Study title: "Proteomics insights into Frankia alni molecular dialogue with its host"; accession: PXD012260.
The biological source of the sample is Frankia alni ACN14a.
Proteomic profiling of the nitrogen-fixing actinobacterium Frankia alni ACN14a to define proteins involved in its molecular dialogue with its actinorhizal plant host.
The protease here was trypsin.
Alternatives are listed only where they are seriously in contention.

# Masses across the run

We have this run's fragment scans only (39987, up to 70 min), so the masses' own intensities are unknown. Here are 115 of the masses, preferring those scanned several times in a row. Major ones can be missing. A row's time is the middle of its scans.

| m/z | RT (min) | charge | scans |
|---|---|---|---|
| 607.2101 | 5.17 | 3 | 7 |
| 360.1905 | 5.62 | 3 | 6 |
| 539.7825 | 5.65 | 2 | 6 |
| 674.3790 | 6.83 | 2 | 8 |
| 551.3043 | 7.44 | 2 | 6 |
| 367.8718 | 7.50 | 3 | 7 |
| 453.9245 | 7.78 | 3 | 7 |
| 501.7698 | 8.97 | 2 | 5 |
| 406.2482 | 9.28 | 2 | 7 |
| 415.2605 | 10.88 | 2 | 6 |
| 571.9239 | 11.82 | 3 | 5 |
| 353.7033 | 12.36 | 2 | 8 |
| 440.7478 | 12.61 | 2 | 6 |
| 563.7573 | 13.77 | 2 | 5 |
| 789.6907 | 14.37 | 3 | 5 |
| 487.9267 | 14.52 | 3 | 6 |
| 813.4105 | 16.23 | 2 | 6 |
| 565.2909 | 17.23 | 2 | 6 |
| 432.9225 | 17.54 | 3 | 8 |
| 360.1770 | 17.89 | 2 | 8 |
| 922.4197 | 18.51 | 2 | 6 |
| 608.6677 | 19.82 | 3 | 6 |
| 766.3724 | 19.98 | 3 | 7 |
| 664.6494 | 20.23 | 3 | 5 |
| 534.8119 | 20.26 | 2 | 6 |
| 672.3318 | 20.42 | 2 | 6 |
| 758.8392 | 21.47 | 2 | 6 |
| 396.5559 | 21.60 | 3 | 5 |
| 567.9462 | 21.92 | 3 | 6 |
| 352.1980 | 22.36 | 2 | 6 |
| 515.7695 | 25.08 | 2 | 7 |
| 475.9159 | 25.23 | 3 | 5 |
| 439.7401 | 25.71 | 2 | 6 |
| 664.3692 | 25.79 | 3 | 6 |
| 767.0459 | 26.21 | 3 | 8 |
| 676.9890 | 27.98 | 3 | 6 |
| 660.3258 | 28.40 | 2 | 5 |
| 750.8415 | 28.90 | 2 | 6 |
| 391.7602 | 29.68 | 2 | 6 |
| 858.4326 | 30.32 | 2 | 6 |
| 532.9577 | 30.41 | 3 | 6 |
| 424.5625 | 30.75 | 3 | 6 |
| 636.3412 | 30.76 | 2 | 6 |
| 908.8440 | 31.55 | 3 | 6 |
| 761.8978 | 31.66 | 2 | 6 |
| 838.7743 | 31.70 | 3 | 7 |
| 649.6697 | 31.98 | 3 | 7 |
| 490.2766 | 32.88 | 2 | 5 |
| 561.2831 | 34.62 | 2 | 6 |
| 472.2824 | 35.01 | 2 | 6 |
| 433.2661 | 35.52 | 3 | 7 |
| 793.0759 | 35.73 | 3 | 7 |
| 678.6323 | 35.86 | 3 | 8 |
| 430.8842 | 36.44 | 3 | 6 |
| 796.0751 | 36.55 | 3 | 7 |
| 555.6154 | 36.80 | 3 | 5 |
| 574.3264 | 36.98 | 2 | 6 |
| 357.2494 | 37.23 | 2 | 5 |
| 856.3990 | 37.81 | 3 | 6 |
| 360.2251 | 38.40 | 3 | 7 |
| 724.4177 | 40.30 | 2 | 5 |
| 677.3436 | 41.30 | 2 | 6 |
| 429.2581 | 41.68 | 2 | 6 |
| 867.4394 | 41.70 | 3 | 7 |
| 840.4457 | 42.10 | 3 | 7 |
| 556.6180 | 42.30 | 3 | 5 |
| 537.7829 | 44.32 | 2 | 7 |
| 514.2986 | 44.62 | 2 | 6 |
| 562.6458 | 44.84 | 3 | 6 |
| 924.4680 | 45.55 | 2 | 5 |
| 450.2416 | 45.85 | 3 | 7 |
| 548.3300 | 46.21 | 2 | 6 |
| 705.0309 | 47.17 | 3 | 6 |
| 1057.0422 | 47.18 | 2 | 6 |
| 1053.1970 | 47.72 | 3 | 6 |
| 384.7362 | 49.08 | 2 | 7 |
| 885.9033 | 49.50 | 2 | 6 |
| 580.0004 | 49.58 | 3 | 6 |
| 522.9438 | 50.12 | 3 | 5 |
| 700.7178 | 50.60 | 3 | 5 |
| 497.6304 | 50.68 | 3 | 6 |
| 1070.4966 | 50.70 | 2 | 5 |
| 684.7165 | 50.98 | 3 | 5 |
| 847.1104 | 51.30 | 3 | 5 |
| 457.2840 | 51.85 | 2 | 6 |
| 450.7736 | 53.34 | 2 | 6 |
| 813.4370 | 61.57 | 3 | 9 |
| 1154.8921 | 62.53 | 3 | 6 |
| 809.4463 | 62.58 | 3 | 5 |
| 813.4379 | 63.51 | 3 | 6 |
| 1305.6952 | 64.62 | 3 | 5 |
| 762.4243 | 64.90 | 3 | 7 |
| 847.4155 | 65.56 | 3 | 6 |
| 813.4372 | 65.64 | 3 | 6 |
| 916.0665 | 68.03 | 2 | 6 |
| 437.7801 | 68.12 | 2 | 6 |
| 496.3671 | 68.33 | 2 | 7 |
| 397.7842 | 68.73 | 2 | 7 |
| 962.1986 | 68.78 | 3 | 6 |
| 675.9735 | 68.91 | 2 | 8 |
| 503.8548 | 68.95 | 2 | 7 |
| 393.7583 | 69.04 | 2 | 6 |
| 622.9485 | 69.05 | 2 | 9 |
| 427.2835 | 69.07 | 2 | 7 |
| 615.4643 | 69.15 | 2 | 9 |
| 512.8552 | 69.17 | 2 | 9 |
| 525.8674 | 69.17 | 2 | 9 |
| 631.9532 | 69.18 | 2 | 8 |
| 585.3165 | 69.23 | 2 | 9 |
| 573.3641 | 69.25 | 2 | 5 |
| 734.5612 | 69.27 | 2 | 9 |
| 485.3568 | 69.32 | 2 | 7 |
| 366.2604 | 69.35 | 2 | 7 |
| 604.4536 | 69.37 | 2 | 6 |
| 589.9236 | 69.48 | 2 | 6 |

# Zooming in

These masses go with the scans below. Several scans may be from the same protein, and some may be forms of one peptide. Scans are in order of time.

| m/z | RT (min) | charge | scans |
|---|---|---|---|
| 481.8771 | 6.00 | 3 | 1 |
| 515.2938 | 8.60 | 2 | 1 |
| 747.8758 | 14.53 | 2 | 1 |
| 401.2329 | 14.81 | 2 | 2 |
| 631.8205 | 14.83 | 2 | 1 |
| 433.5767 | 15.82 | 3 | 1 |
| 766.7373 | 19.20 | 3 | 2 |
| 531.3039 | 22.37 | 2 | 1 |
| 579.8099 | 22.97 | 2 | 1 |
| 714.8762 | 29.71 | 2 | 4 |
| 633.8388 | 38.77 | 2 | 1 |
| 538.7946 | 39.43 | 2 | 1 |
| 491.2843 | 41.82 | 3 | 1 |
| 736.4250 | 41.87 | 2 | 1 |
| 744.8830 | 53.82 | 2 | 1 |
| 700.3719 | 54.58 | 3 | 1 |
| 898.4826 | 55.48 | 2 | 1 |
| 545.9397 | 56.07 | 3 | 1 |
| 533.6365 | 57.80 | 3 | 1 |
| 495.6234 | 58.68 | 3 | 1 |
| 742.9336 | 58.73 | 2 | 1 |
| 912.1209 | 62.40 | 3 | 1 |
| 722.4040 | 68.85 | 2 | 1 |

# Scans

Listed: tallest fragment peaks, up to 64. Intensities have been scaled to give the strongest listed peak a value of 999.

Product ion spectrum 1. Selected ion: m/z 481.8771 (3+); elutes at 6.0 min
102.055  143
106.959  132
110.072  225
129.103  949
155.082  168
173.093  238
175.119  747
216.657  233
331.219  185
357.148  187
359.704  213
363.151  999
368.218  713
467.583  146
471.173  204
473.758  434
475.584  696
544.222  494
Peak labels: -
Peptide call: not identified

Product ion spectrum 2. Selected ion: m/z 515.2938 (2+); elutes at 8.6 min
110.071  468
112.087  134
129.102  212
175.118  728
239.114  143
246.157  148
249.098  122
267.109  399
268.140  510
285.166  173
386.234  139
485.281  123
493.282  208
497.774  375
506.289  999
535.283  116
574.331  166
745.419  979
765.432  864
Peak labels:
- y1 +R, 175.118
- y2 +A, 246.157
- y5 +TST, 535.283
- y7 +PL, 745.419
- b2 +QR, 285.166
- prec-H2O^2, 506.289
- imm(R-NH3), 112.087
Peptide call: QRPLTSTAR [probable]

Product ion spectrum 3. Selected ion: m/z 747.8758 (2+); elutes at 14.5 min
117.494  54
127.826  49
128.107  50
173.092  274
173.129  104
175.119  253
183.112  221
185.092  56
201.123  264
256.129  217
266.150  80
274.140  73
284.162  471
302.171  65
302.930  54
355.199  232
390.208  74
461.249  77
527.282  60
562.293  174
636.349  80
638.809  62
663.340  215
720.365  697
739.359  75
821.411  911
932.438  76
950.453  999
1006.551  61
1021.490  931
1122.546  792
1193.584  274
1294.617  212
Peak labels:
- y1 +R, 175.119
- y3 +NT, 390.208
- y4 +A, 461.249
- y5 +T, 562.293
- y6 +T, 663.340
- y7 +G, 720.365
- y8 +T, 821.411
- y9 +E, 950.453
- y10 +A, 1021.490
- y11 +T, 1122.546
- y12 +A, 1193.584
- y13 +T, 1294.617
- b2 +VT, 201.123
- b3 +T, 302.171
- y9-H2O, 932.438
- y13-H2O^2, 638.809
- b2-H2O, 183.112
- b3-H2O, 284.162
- b4-H2O, 355.199
- b6-H2O, 527.282
- a2, 173.129
- prec-NH3^2, 739.359
- internal TA, 173.092
- internal TTA-H2O, 256.129
- internal TTA, 274.140
Peptide call: VTTATAETGTTANTR [secure]

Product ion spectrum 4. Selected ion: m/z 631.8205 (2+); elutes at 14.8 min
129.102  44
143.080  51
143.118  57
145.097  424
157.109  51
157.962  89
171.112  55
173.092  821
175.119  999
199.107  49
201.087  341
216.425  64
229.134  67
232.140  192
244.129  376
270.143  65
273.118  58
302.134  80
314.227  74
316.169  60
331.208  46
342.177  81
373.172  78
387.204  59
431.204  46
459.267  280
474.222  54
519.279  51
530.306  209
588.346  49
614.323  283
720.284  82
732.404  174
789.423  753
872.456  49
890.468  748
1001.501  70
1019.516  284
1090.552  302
Peak labels:
- y1 +R, 175.119
- y2 +G, 232.140
- y3 +V, 331.208
- y5 +GA, 459.267
- y6 +A, 530.306
- y8 +TT, 732.404
- y9 +G, 789.423
- y10 +T, 890.468
- y11 +E, 1019.516
- y12 +A, 1090.552
- b2 +TA, 173.092
- b3 +A, 244.129
- b4 +E, 373.172
- b5 +T, 474.222
- y1-H2O, 157.109
- y7-NH3, 614.323
- y10-H2O, 872.456
- y11-H2O, 1001.501
- a2, 145.097
- internal AA, 143.080
- internal AV-CO, 143.118
- internal AV, 171.112
- internal AE, 201.087
- internal AET, 302.134
Peptide call: TAAETGTTAGAVGR [secure]

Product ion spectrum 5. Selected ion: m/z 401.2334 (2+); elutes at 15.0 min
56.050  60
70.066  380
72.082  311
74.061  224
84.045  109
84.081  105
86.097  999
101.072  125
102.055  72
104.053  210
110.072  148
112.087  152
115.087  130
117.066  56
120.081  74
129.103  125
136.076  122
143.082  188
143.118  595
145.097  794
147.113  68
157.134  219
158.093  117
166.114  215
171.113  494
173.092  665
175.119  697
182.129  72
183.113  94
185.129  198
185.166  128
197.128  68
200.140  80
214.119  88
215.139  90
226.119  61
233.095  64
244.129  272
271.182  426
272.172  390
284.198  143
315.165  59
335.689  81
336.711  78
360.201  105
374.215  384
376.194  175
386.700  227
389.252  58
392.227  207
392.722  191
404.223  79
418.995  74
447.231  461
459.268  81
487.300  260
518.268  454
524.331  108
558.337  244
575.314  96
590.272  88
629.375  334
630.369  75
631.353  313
Peak labels:
- y1 +R, 175.119
- y4 +GAA, 374.215
- y5 +L, 487.300
- y6 +A, 558.337
- y7 +A, 629.375
- b2 +TA, 173.092
- b3 +A, 244.129
- b4 +A, 315.165
- y1-NH3, 158.093
- b3-H2O, 226.119
- a1, 74.061
- a2, 145.097
- prec-H2O^2, 392.227
- prec-NH3^2, 392.722
- internal AAA, 214.119
- imm(L/I), 86.097
- imm(R-NH3), 112.087
Peptide call: TAAALGAAR [secure]

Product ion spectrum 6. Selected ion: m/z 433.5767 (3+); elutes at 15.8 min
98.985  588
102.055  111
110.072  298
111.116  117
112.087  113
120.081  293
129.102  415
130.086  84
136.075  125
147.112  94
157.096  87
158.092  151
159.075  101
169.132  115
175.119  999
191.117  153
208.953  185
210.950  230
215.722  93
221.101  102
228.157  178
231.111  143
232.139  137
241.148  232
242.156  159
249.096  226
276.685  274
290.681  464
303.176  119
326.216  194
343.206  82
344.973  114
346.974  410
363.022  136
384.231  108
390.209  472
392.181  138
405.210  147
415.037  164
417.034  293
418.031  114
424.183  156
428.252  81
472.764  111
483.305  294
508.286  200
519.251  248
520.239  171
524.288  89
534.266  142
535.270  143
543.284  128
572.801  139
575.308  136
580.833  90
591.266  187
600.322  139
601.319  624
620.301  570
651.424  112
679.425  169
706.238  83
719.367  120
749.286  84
Peak labels:
- y1 +R, 175.119
- y2 +G, 232.139
- y3 +A, 303.176
- y4 +S, 390.209
- y5 +E, 519.251
- y6 +T, 620.301
- y7 +V, 719.367
- y11^2, 600.322
- b3 +VQR, 384.231
- b4 +V, 483.305
- b4^2, 242.156
- b5^2 +P, 290.681
- b6 +V, 679.425
- y1-NH3, 158.092
- a6, 651.424
- imm(E), 102.055
- imm(R-NH3), 112.087
Peptide call: VQRVPVTESAGR [secure]

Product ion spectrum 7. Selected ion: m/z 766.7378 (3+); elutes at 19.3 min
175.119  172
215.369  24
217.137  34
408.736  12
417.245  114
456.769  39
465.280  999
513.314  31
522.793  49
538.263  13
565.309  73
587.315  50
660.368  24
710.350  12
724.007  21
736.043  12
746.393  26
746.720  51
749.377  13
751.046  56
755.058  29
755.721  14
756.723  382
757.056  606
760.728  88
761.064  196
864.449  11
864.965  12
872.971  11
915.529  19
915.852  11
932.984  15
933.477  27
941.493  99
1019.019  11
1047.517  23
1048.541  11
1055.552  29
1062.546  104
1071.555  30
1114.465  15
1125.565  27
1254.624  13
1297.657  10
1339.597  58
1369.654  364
Peak labels: -
Peptide call: no confident match

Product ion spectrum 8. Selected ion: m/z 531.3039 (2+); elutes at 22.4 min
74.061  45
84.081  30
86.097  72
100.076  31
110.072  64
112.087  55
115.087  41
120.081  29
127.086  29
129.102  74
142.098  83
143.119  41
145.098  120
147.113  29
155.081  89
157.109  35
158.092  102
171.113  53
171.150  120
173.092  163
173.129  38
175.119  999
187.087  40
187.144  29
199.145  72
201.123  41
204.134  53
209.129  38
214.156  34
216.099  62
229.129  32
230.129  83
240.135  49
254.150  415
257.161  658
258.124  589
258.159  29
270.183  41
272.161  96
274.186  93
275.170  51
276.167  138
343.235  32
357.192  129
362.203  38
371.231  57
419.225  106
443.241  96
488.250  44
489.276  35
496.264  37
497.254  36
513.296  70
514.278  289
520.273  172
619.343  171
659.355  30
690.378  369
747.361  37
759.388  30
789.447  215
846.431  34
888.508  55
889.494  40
Peak labels:
- y1 +K, 147.113
- y2 +G, 204.134
- y3 +A, 275.170
- y4 +S, 362.203
- y5 +G, 419.225
- y6 +T, 520.273
- y7 +V, 619.343
- y8 +A, 690.378
- y9 +V, 789.447
- y10 +V, 888.508
- b2 +AT, 173.092
- b3 +V, 272.161
- b4 +V, 371.231
- y1-H2O, 129.102
- y3-H2O, 257.161
- b2-H2O, 155.081
- b3-H2O, 254.150
- a2, 145.098
- a4, 343.235
- internal GSA, 216.099
- internal VVA, 270.183
- imm(T), 74.061
- imm(K-NH3), 84.081
Peptide call: ATVVAVTGSAGK selected as M+1 [secure]

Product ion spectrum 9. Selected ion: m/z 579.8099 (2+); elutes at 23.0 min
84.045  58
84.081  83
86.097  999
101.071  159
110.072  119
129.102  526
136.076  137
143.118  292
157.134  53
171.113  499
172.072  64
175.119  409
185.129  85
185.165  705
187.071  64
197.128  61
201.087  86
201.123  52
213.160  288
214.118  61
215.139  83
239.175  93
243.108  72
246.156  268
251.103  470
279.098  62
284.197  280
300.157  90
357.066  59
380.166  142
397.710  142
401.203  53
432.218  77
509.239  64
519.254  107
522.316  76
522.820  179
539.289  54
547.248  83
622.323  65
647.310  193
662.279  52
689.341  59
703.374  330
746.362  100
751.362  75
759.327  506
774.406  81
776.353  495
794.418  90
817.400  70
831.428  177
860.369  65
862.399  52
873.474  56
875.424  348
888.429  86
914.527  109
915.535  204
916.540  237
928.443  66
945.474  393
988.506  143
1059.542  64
Peak labels:
- y1 +R, 175.119
- y3 +QE, 432.218
- y4 +S, 519.254
- y5 +Q, 647.310
- y6 +E, 776.353
- y7 +V, 875.424
- y8 +L, 988.506
- y9 +A, 1059.542
- b2 +VA, 171.113
- b3 +L, 284.197
- y6-NH3, 759.327
- y6-NH3^2, 380.166
- a2, 143.118
- internal AL-CO, 157.134
- internal AL, 185.129
- internal LV-CO, 185.165
- internal LV, 213.160
- imm(E-H2O), 84.045
- imm(L/I), 86.097
- imm(Q), 101.071
Peptide call: VALVEQSQER [secure]
Further peaks fit a co-eluting peptide: ADLTPDDADAR [z=2] - b2 187.071, y2 246.156, b3 300.157, b4 401.203, y5 547.248, y6 662.279, y8 860.369

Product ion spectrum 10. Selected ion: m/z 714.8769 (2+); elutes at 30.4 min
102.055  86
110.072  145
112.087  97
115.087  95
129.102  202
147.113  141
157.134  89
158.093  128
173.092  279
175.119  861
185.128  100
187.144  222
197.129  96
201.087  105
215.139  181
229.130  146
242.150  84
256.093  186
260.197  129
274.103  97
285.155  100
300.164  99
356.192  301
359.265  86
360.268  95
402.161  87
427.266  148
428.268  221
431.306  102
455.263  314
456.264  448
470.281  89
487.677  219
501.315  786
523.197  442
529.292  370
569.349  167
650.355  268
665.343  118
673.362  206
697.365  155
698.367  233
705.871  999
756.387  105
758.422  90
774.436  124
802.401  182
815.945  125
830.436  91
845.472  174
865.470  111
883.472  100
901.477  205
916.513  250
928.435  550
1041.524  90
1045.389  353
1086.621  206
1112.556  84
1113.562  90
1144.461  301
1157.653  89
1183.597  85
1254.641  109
Peak labels:
- y1 +R, 175.119
- y5, 501.315
- y7 +GD, 673.362
- y8 +E, 802.401
- y9 +V, 901.477
- y10^2 +R, 529.292
- y12^2 +LE, 650.355
- b6, 756.387
- b8 +GD, 928.435
- b9 +L, 1041.524
- b10 +A, 1112.556
- b11 +A, 1183.597
- b12 +A, 1254.641
- y1-NH3, 158.093
- y2-NH3, 229.130
- y3-NH3, 300.164
- y9-H2O, 883.472
- a1, 102.055
- a2, 215.139
- prec-H2O^2, 705.871
- internal LA-CO, 157.134
- internal LA, 185.128
- imm(R-NH3), 112.087
- b10 iso1, 1113.562
Peptide call: ELERVEGDLAAAR [secure]

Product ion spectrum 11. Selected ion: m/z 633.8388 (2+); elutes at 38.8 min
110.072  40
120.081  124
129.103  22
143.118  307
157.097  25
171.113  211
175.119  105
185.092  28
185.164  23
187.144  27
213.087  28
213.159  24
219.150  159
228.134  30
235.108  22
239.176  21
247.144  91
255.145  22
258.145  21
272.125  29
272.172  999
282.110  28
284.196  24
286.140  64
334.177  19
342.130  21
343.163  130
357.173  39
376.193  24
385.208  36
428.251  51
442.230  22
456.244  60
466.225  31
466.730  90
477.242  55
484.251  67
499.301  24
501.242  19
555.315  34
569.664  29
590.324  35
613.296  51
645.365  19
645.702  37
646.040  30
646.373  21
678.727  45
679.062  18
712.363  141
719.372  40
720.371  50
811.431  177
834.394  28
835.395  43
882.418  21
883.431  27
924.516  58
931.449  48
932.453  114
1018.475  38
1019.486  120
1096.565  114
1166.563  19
Peak labels:
- y1 +R, 175.119
- y2 +P, 272.172
- y4 +PD, 484.251
- y5 +E, 613.296
- y6 +V, 712.363
- y7 +V, 811.431
- y8 +I, 924.516
- y10 +GD, 1096.565
- b2 +AV, 171.113
- b3 +G, 228.134
- b4 +D, 343.163
- b5 +I, 456.244
- b6 +V, 555.315
- y2-NH3, 255.145
- a2, 143.118
- a5, 428.251
- internal VG-CO, 129.103
- internal VG, 157.097
- internal PD-CO, 185.092
- internal IV-CO, 185.164
- internal PD, 213.087
- internal IV, 213.159
- internal VGD, 272.125
- internal GDI, 286.140
- internal EPD, 342.130
- internal VGDI, 385.208
Peptide call: AVGDIVVEPDPR [secure]
Further peaks fit a co-eluting peptide: VFSPDELTSNR [z=2] - b2 247.144, b3 334.177, y3 376.193, y4 477.242, y5 590.324, y6 719.372, y7 834.394, y8 931.449, y9 1018.475

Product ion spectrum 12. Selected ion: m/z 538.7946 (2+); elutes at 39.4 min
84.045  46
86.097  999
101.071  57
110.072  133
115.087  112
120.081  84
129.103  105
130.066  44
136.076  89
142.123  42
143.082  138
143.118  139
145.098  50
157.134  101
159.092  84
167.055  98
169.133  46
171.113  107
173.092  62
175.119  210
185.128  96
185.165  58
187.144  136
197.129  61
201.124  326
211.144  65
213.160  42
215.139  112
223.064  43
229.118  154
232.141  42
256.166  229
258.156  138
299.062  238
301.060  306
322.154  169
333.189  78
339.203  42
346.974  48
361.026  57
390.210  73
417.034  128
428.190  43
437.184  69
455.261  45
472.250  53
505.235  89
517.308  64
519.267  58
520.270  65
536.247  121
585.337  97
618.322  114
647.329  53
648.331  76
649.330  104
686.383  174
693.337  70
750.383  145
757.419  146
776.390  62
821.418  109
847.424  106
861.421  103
Peak labels:
- y1 +R, 175.119
- y2 +M(ox), 322.154
- y3 +D, 437.184
- y4 +V, 536.247
- y5 +L, 649.330
- y6 +T, 750.383
- y7 +A, 821.418
- b2 +AA, 143.082
- b3 +L, 256.166
- y2-CH4SO, 258.156
- y4-CH4SO, 472.250
- y5-CH4SO, 585.337
- y6-CH4SO, 686.383
- y7-CH4SO, 757.419
- a2, 115.087
- imm(L/I), 86.097
Peptide call: AALATLVDM(ox)R [secure]

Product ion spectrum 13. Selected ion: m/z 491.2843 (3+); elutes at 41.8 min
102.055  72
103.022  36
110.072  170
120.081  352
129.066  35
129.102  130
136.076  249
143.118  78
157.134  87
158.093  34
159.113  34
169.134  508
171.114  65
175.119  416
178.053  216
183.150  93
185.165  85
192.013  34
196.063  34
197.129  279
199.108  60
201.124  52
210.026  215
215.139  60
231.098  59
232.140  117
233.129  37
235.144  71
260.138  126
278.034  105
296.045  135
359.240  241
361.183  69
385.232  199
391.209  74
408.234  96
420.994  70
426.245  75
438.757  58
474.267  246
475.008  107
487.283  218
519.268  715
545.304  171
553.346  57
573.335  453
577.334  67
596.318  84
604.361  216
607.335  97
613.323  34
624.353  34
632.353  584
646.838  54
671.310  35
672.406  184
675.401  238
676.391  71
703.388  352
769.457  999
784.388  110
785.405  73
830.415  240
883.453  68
Peak labels:
- y1 +R, 175.119
- y3 +LA, 359.240
- y4 +D, 474.267
- y5 +V, 573.335
- y6 +V, 672.406
- y7 +P, 769.457
- y7^2, 385.232
- b3 +RYA, 391.209
- b4 +Q, 519.268
- b4^2, 260.138
- b5 +L, 632.353
- b6 +A, 703.388
- y1-NH3, 158.093
- a5, 604.361
- internal PV-CO, 169.134
- internal PV, 197.129
- imm(Y), 136.076
Peptide call: RYAQLAPVVDLAR [secure]

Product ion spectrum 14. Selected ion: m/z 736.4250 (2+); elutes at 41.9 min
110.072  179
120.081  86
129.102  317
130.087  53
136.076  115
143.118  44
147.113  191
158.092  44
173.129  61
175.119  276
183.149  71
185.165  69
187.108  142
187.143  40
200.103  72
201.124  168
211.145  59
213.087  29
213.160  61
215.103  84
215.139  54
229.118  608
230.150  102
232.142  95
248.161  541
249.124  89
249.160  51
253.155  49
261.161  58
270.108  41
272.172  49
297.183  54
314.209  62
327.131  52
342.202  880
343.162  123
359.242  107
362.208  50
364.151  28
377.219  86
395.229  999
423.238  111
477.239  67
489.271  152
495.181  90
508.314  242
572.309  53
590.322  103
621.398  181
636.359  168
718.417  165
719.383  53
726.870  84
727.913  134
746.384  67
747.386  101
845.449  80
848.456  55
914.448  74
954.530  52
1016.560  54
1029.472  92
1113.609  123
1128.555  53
Peak labels:
- y1 +R, 175.119
- y3 +LA, 359.242
- b10, 1113.609
- y1-NH3, 158.092
- prec-NH3^2, 727.913
- imm(Y), 136.076
Peptide call: RYAQLAPVVDLAR [uncertain]

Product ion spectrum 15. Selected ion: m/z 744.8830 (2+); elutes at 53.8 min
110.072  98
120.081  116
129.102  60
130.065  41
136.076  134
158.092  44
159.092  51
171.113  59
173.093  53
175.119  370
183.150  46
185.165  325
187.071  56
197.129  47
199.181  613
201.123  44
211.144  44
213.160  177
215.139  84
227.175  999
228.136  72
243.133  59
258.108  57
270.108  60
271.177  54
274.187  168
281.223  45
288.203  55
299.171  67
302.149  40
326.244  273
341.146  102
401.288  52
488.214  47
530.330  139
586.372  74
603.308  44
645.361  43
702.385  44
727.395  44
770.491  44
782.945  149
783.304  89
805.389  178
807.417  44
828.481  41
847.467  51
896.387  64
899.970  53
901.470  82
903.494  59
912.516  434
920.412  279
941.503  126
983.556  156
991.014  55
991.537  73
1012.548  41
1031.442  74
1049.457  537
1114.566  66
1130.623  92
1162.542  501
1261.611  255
Peak labels:
- y1 +R, 175.119
- y2 +V, 274.187
- y5 +VDD, 603.308
- y6 +V, 702.385
- y8 +PL, 912.516
- y9 +A, 983.556
- y10 +F, 1130.623
- b2 +AD, 187.071
- b3 +A, 258.108
- y1-NH3, 158.092
- b4-H2O, 341.146
- b5-H2O, 488.214
- imm(F), 120.081
Peptide call: ADATFAPLVVDDVR [probable]
Further peaks fit a co-eluting peptide: LGGAVLSGLLGSGHAPGDVVVAER [z=3] - b2 171.113, b3 228.136, b4 299.171, y9 941.503, y10 1012.548

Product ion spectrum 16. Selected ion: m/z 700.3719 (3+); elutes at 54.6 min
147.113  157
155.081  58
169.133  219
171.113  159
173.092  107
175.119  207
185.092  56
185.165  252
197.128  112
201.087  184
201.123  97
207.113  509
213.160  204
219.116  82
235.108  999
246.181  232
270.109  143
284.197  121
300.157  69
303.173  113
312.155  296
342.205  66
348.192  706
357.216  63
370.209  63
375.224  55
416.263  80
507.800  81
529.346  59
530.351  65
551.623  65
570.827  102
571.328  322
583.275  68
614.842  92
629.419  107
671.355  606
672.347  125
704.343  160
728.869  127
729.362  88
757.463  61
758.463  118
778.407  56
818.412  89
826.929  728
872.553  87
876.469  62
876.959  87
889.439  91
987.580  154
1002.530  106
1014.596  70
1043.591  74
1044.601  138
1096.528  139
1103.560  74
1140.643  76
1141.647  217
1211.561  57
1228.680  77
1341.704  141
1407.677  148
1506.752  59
Peak labels:
- y1 +K, 147.113
- y2 +V, 246.181
- y3 +E, 375.224
- y9, 1014.596
- y9^2, 507.800
- y12 +PDD, 1341.704
- y12^2, 671.355
- y13^2 +D, 728.869
- y14^2 +V, 778.407
- y15^2 +P, 826.929
- y16^2 +V, 876.469
- b2 +AY, 235.108
- b3 +L, 348.192
- y3-H2O, 357.216
- y15-NH3^2, 818.412
- a2, 207.113
- internal VP-CO, 169.133
- internal LV-CO, 185.165
- internal VP, 197.128
- internal LV, 213.160
- internal DAI, 300.157
- internal PVD, 312.155
- internal LEV, 342.205
Peptide call: AYLVPVDPDDARDAILEVK [secure]

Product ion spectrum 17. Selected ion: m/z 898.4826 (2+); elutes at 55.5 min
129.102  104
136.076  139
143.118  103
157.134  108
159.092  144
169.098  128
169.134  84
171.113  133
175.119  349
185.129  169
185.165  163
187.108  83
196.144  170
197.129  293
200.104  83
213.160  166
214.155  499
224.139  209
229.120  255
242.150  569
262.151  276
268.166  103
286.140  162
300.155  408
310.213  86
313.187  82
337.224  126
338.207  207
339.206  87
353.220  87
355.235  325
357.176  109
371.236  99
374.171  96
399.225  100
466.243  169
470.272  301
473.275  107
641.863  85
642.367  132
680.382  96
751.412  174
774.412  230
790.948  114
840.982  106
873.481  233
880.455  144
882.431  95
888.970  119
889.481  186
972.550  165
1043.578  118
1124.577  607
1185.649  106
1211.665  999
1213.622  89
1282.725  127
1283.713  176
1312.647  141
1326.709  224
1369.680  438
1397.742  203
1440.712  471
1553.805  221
Peak labels:
- y1 +R, 175.119
- y2 +S, 262.151
- y8, 774.412
- y9 +V, 873.481
- y10 +V, 972.550
- y11 +A, 1043.578
- y14 +DPA, 1326.709
- y15 +A, 1397.742
- b2 +LD, 229.120
- b3 +A, 300.155
- b4 +V, 399.225
- prec-H2O^2, 889.481
- internal AVA, 242.150
- internal DAV, 286.140
- internal PAAV, 339.206
- internal DAVA, 357.176
Peptide call: LDAVADPAAVVGAVAVDSR [secure]

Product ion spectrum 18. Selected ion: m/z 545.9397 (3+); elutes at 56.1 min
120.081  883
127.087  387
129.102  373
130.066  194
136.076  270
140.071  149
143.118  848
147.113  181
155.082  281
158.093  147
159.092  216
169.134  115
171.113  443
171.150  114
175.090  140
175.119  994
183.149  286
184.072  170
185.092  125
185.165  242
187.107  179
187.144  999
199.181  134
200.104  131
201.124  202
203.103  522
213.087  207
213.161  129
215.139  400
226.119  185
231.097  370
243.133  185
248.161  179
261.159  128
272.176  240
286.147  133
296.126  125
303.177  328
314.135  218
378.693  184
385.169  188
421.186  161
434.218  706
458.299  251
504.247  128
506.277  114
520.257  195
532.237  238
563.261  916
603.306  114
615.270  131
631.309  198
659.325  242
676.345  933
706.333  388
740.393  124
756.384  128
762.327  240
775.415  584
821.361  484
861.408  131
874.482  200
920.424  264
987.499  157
Peak labels:
- y1 +R, 175.119
- y3 +GA, 303.177
- y4 +M, 434.218
- y5 +E, 563.261
- y6 +L, 676.345
- y7 +V, 775.415
- y8 +V, 874.482
- b2 +TE, 231.097
- b7, 762.327
- y1-NH3, 158.093
- y6-NH3, 659.325
- b2-H2O, 213.087
- a2, 203.103
- internal VL-CO, 185.165
- internal VL, 213.161
- internal LE-CO, 215.139
- internal LE, 243.133
- internal PDT-H2O, 296.126
- internal PDT, 314.135
- internal PDTA, 385.169
- internal PDTAF, 532.237
- internal PDTAFV, 631.309
- imm(F), 120.081
Peptide call: TEPDTAFVVLEMGAR [secure]

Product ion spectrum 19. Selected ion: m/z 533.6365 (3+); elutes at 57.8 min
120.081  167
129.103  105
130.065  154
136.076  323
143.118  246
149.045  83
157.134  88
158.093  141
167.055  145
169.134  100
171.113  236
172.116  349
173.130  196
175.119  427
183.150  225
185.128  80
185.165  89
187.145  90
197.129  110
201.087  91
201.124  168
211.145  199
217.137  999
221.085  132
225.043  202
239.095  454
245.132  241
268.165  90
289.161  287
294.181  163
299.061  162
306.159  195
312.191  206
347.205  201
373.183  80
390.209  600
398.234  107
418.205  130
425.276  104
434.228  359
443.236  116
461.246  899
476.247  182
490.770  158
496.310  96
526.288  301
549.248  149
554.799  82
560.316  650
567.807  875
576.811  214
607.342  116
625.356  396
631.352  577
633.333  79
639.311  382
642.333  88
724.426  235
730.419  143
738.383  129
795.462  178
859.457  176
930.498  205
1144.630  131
Peak labels:
- y1 +R, 175.119
- y3 +GG, 289.161
- y4 +T, 390.209
- y5 +A, 461.246
- y6 +V, 560.316
- y7 +A, 631.352
- y8 +V, 730.419
- y9 +E, 859.457
- y10 +A, 930.498
- y12 +TL, 1144.630
- b2 +MI, 245.132
- y1-NH3, 158.093
- y4-NH3, 373.183
- y5-H2O, 443.236
- a2, 217.137
- internal PLT-H2O, 294.181
- internal PLT, 312.191
- internal IPLT, 425.276
- internal PLTLA, 496.310
- internal PLTLAE, 625.356
Peptide call: MIPLTLAEVAVATGGR [secure]

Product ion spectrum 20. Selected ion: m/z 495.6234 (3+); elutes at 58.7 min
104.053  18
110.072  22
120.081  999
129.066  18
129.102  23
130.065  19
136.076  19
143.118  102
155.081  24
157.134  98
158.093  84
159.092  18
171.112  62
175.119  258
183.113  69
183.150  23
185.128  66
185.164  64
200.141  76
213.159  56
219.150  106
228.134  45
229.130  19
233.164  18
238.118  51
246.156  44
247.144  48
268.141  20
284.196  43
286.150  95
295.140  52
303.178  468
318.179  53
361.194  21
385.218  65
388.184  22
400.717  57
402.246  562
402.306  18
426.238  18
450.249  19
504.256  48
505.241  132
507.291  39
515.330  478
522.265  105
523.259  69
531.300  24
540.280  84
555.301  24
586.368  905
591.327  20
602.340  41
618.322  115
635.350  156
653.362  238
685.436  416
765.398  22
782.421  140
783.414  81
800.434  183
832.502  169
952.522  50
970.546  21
Peak labels:
- y1 +R, 175.119
- y2 +A, 246.156
- y3 +G, 303.178
- y4 +V, 402.246
- y5 +L, 515.330
- y6 +A, 586.368
- y7 +V, 685.436
- y8 +F, 832.502
- b2 +QV, 228.134
- b6, 540.280
- b7 +L, 653.362
- b8 +F, 800.434
- y1-NH3, 158.093
- y2-NH3, 229.130
- y3-NH3, 286.150
- y4-NH3, 385.218
- b6-H2O, 522.265
- b7-H2O, 635.350
- b8-H2O, 782.421
- b10-H2O, 952.522
- a2, 200.141
- internal GA, 129.066
- internal VA-CO, 143.118
- internal GP, 155.081
- internal AL-CO, 157.134
- internal VA, 171.112
- internal AL, 185.128
- internal LV-CO, 185.164
- internal LV, 213.159
- internal FV-CO, 219.150
- internal FV, 247.144
- internal VAL, 284.196
- internal FVA, 318.179
- imm(F), 120.081
Peptide call: QVGPGTLFVALVGAR [secure]

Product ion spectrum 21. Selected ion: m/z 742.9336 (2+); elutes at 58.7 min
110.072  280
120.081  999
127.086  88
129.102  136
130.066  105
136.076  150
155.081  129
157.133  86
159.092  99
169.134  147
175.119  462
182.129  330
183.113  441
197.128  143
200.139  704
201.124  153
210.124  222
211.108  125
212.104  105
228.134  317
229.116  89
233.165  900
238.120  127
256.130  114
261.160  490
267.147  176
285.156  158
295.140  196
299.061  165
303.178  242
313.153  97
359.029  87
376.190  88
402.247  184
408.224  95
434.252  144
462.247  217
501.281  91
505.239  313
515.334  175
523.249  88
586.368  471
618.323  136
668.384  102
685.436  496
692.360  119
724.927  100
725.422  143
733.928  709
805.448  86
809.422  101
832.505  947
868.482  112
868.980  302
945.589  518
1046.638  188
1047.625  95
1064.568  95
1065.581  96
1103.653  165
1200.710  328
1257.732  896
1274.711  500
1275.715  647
Same neutral mass as scan 20, in a different charge state and at about the same time. Recurring here: scan 20's b2, y1, y3, y4, y5, y6, y7 and y8.
Peak labels:
- y1 +R, 175.119
- y3 +GA, 303.178
- y4 +V, 402.247
- y5 +L, 515.334
- y6 +A, 586.368
- y7 +V, 685.436
- y8 +F, 832.505
- y9 +L, 945.589
- y10 +T, 1046.638
- y11 +G, 1103.653
- y12 +P, 1200.710
- y13 +G, 1257.732
- b2 +QV, 228.134
- b3 +G, 285.156
- b2-H2O, 210.124
- b2-NH3, 211.108
- b3-H2O, 267.147
- b6-NH3, 523.249
- a2, 200.139
- prec-H2O^2, 733.928
- internal GP-CO, 127.086
- internal GP, 155.081
- internal GPG, 212.104
- internal LF-CO, 233.165
- internal PGT-H2O, 238.120
- internal PGT, 256.130
- internal LF, 261.160
- internal GPGT, 313.153
- imm(F), 120.081
Peptide call: QVGPGTLFVALVGAR [secure]

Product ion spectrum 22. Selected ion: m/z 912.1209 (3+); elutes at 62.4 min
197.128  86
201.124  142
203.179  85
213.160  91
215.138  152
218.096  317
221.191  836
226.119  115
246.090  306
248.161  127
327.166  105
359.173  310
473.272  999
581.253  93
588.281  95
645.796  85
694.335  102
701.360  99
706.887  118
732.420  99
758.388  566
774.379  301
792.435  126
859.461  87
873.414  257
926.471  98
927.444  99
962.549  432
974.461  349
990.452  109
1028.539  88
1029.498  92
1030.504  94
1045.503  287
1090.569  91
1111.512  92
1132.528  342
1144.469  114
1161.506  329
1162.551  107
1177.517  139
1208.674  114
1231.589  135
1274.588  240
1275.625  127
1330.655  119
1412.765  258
Peak labels: -
Peptide call: unidentified
A peptide near this m/z would explain some peaks: NMITGAAQM(ox)DGAILVVSATDGPMPQTK [z=3] - b2 246.090, y2 248.161, b3 359.173, y4 473.272, b6 588.281, y6 701.360, y7 758.388, y8 873.414, y9 974.461, y10 1045.503, y11 1132.528

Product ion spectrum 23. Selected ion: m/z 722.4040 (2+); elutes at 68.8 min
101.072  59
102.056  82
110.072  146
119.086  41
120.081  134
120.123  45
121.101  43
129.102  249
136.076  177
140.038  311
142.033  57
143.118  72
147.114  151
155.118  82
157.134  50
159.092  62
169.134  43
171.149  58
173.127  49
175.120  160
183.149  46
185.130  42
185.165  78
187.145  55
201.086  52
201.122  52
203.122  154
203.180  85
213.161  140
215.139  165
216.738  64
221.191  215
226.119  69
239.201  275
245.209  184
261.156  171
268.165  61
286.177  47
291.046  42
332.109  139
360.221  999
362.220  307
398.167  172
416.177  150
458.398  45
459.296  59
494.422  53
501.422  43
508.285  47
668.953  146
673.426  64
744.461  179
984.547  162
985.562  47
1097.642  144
Peak labels: -
Peptide call: unknown

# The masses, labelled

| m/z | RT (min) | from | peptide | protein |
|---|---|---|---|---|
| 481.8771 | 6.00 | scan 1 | unknown | - |
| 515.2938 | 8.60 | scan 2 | QRPLTSTAR | Conserved hypothetical membrane protein (Q0RHS3) |
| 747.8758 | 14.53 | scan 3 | VTTATAETGTTANTR | Conserved hypothetical membrane protein (Q0RHS3) |
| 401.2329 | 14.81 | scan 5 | TAAALGAAR | murF |
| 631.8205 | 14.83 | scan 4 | TAAETGTTAGAVGR | Conserved hypothetical membrane protein (Q0RHS3) |
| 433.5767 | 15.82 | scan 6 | VQRVPVTESAGR | prfA |
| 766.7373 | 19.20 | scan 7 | unknown | - |
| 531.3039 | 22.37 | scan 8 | ATVVAVTGSAGK selected as M+1 | murF |
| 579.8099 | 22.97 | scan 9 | VALVEQSQER | DNA recombination protein RmuC (Q0RCR0) |
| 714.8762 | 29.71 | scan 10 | ELERVEGDLAAAR | prfA |
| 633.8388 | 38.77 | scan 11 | AVGDIVVEPDPR | cobQ |
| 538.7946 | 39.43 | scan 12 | AALATLVDM(ox)R | murF |
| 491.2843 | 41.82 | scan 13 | RYAQLAPVVDLAR | prfA |
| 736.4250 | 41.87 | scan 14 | RYAQLAPVVDLAR (only a guess) | prfA, if the peptide is right |
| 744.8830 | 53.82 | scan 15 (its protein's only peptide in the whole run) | ADATFAPLVVDDVR | Glycosyl hydrolase (Q0RQ10) (rests on one peptide) |
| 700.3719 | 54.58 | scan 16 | AYLVPVDPDDARDAILEVK | prfA |
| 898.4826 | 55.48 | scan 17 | LDAVADPAAVVGAVAVDSR | murF |
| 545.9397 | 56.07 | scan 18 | TEPDTAFVVLEMGAR | murF |
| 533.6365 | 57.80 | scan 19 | MIPLTLAEVAVATGGR | murF |
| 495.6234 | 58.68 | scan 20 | QVGPGTLFVALVGAR | murF |
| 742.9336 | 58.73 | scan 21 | QVGPGTLFVALVGAR | murF |
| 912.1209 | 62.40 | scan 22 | unknown | - |
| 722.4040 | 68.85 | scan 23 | unknown | - |

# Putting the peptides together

- Scans 2, 3 and 4: 3 peptides of Conserved hypothetical membrane protein (FRAAL4308, Q0RHS3). These scans cover residues 145-153 and 362-390 of its 787 residues.
- Scans 5, 8, 12, 17, 18, 19, 20 and 21: 7 peptides of UDP-N-acetylmuramoyl-tripeptide--D-alanyl-D-alanine ligase (murF, Q0RNP5). These scans cover residues 1-50, 101-112, 149-163, 302-310 and 342-351 of its 467 residues.
- Scans 6, 10, 13 and 16: 4 peptides of Peptide chain release factor 1 (prfA, Q0RDA0). These scans cover residues 43-68, 97-115 and 189-200 of its 362 residues. Scan 14 may belong here too.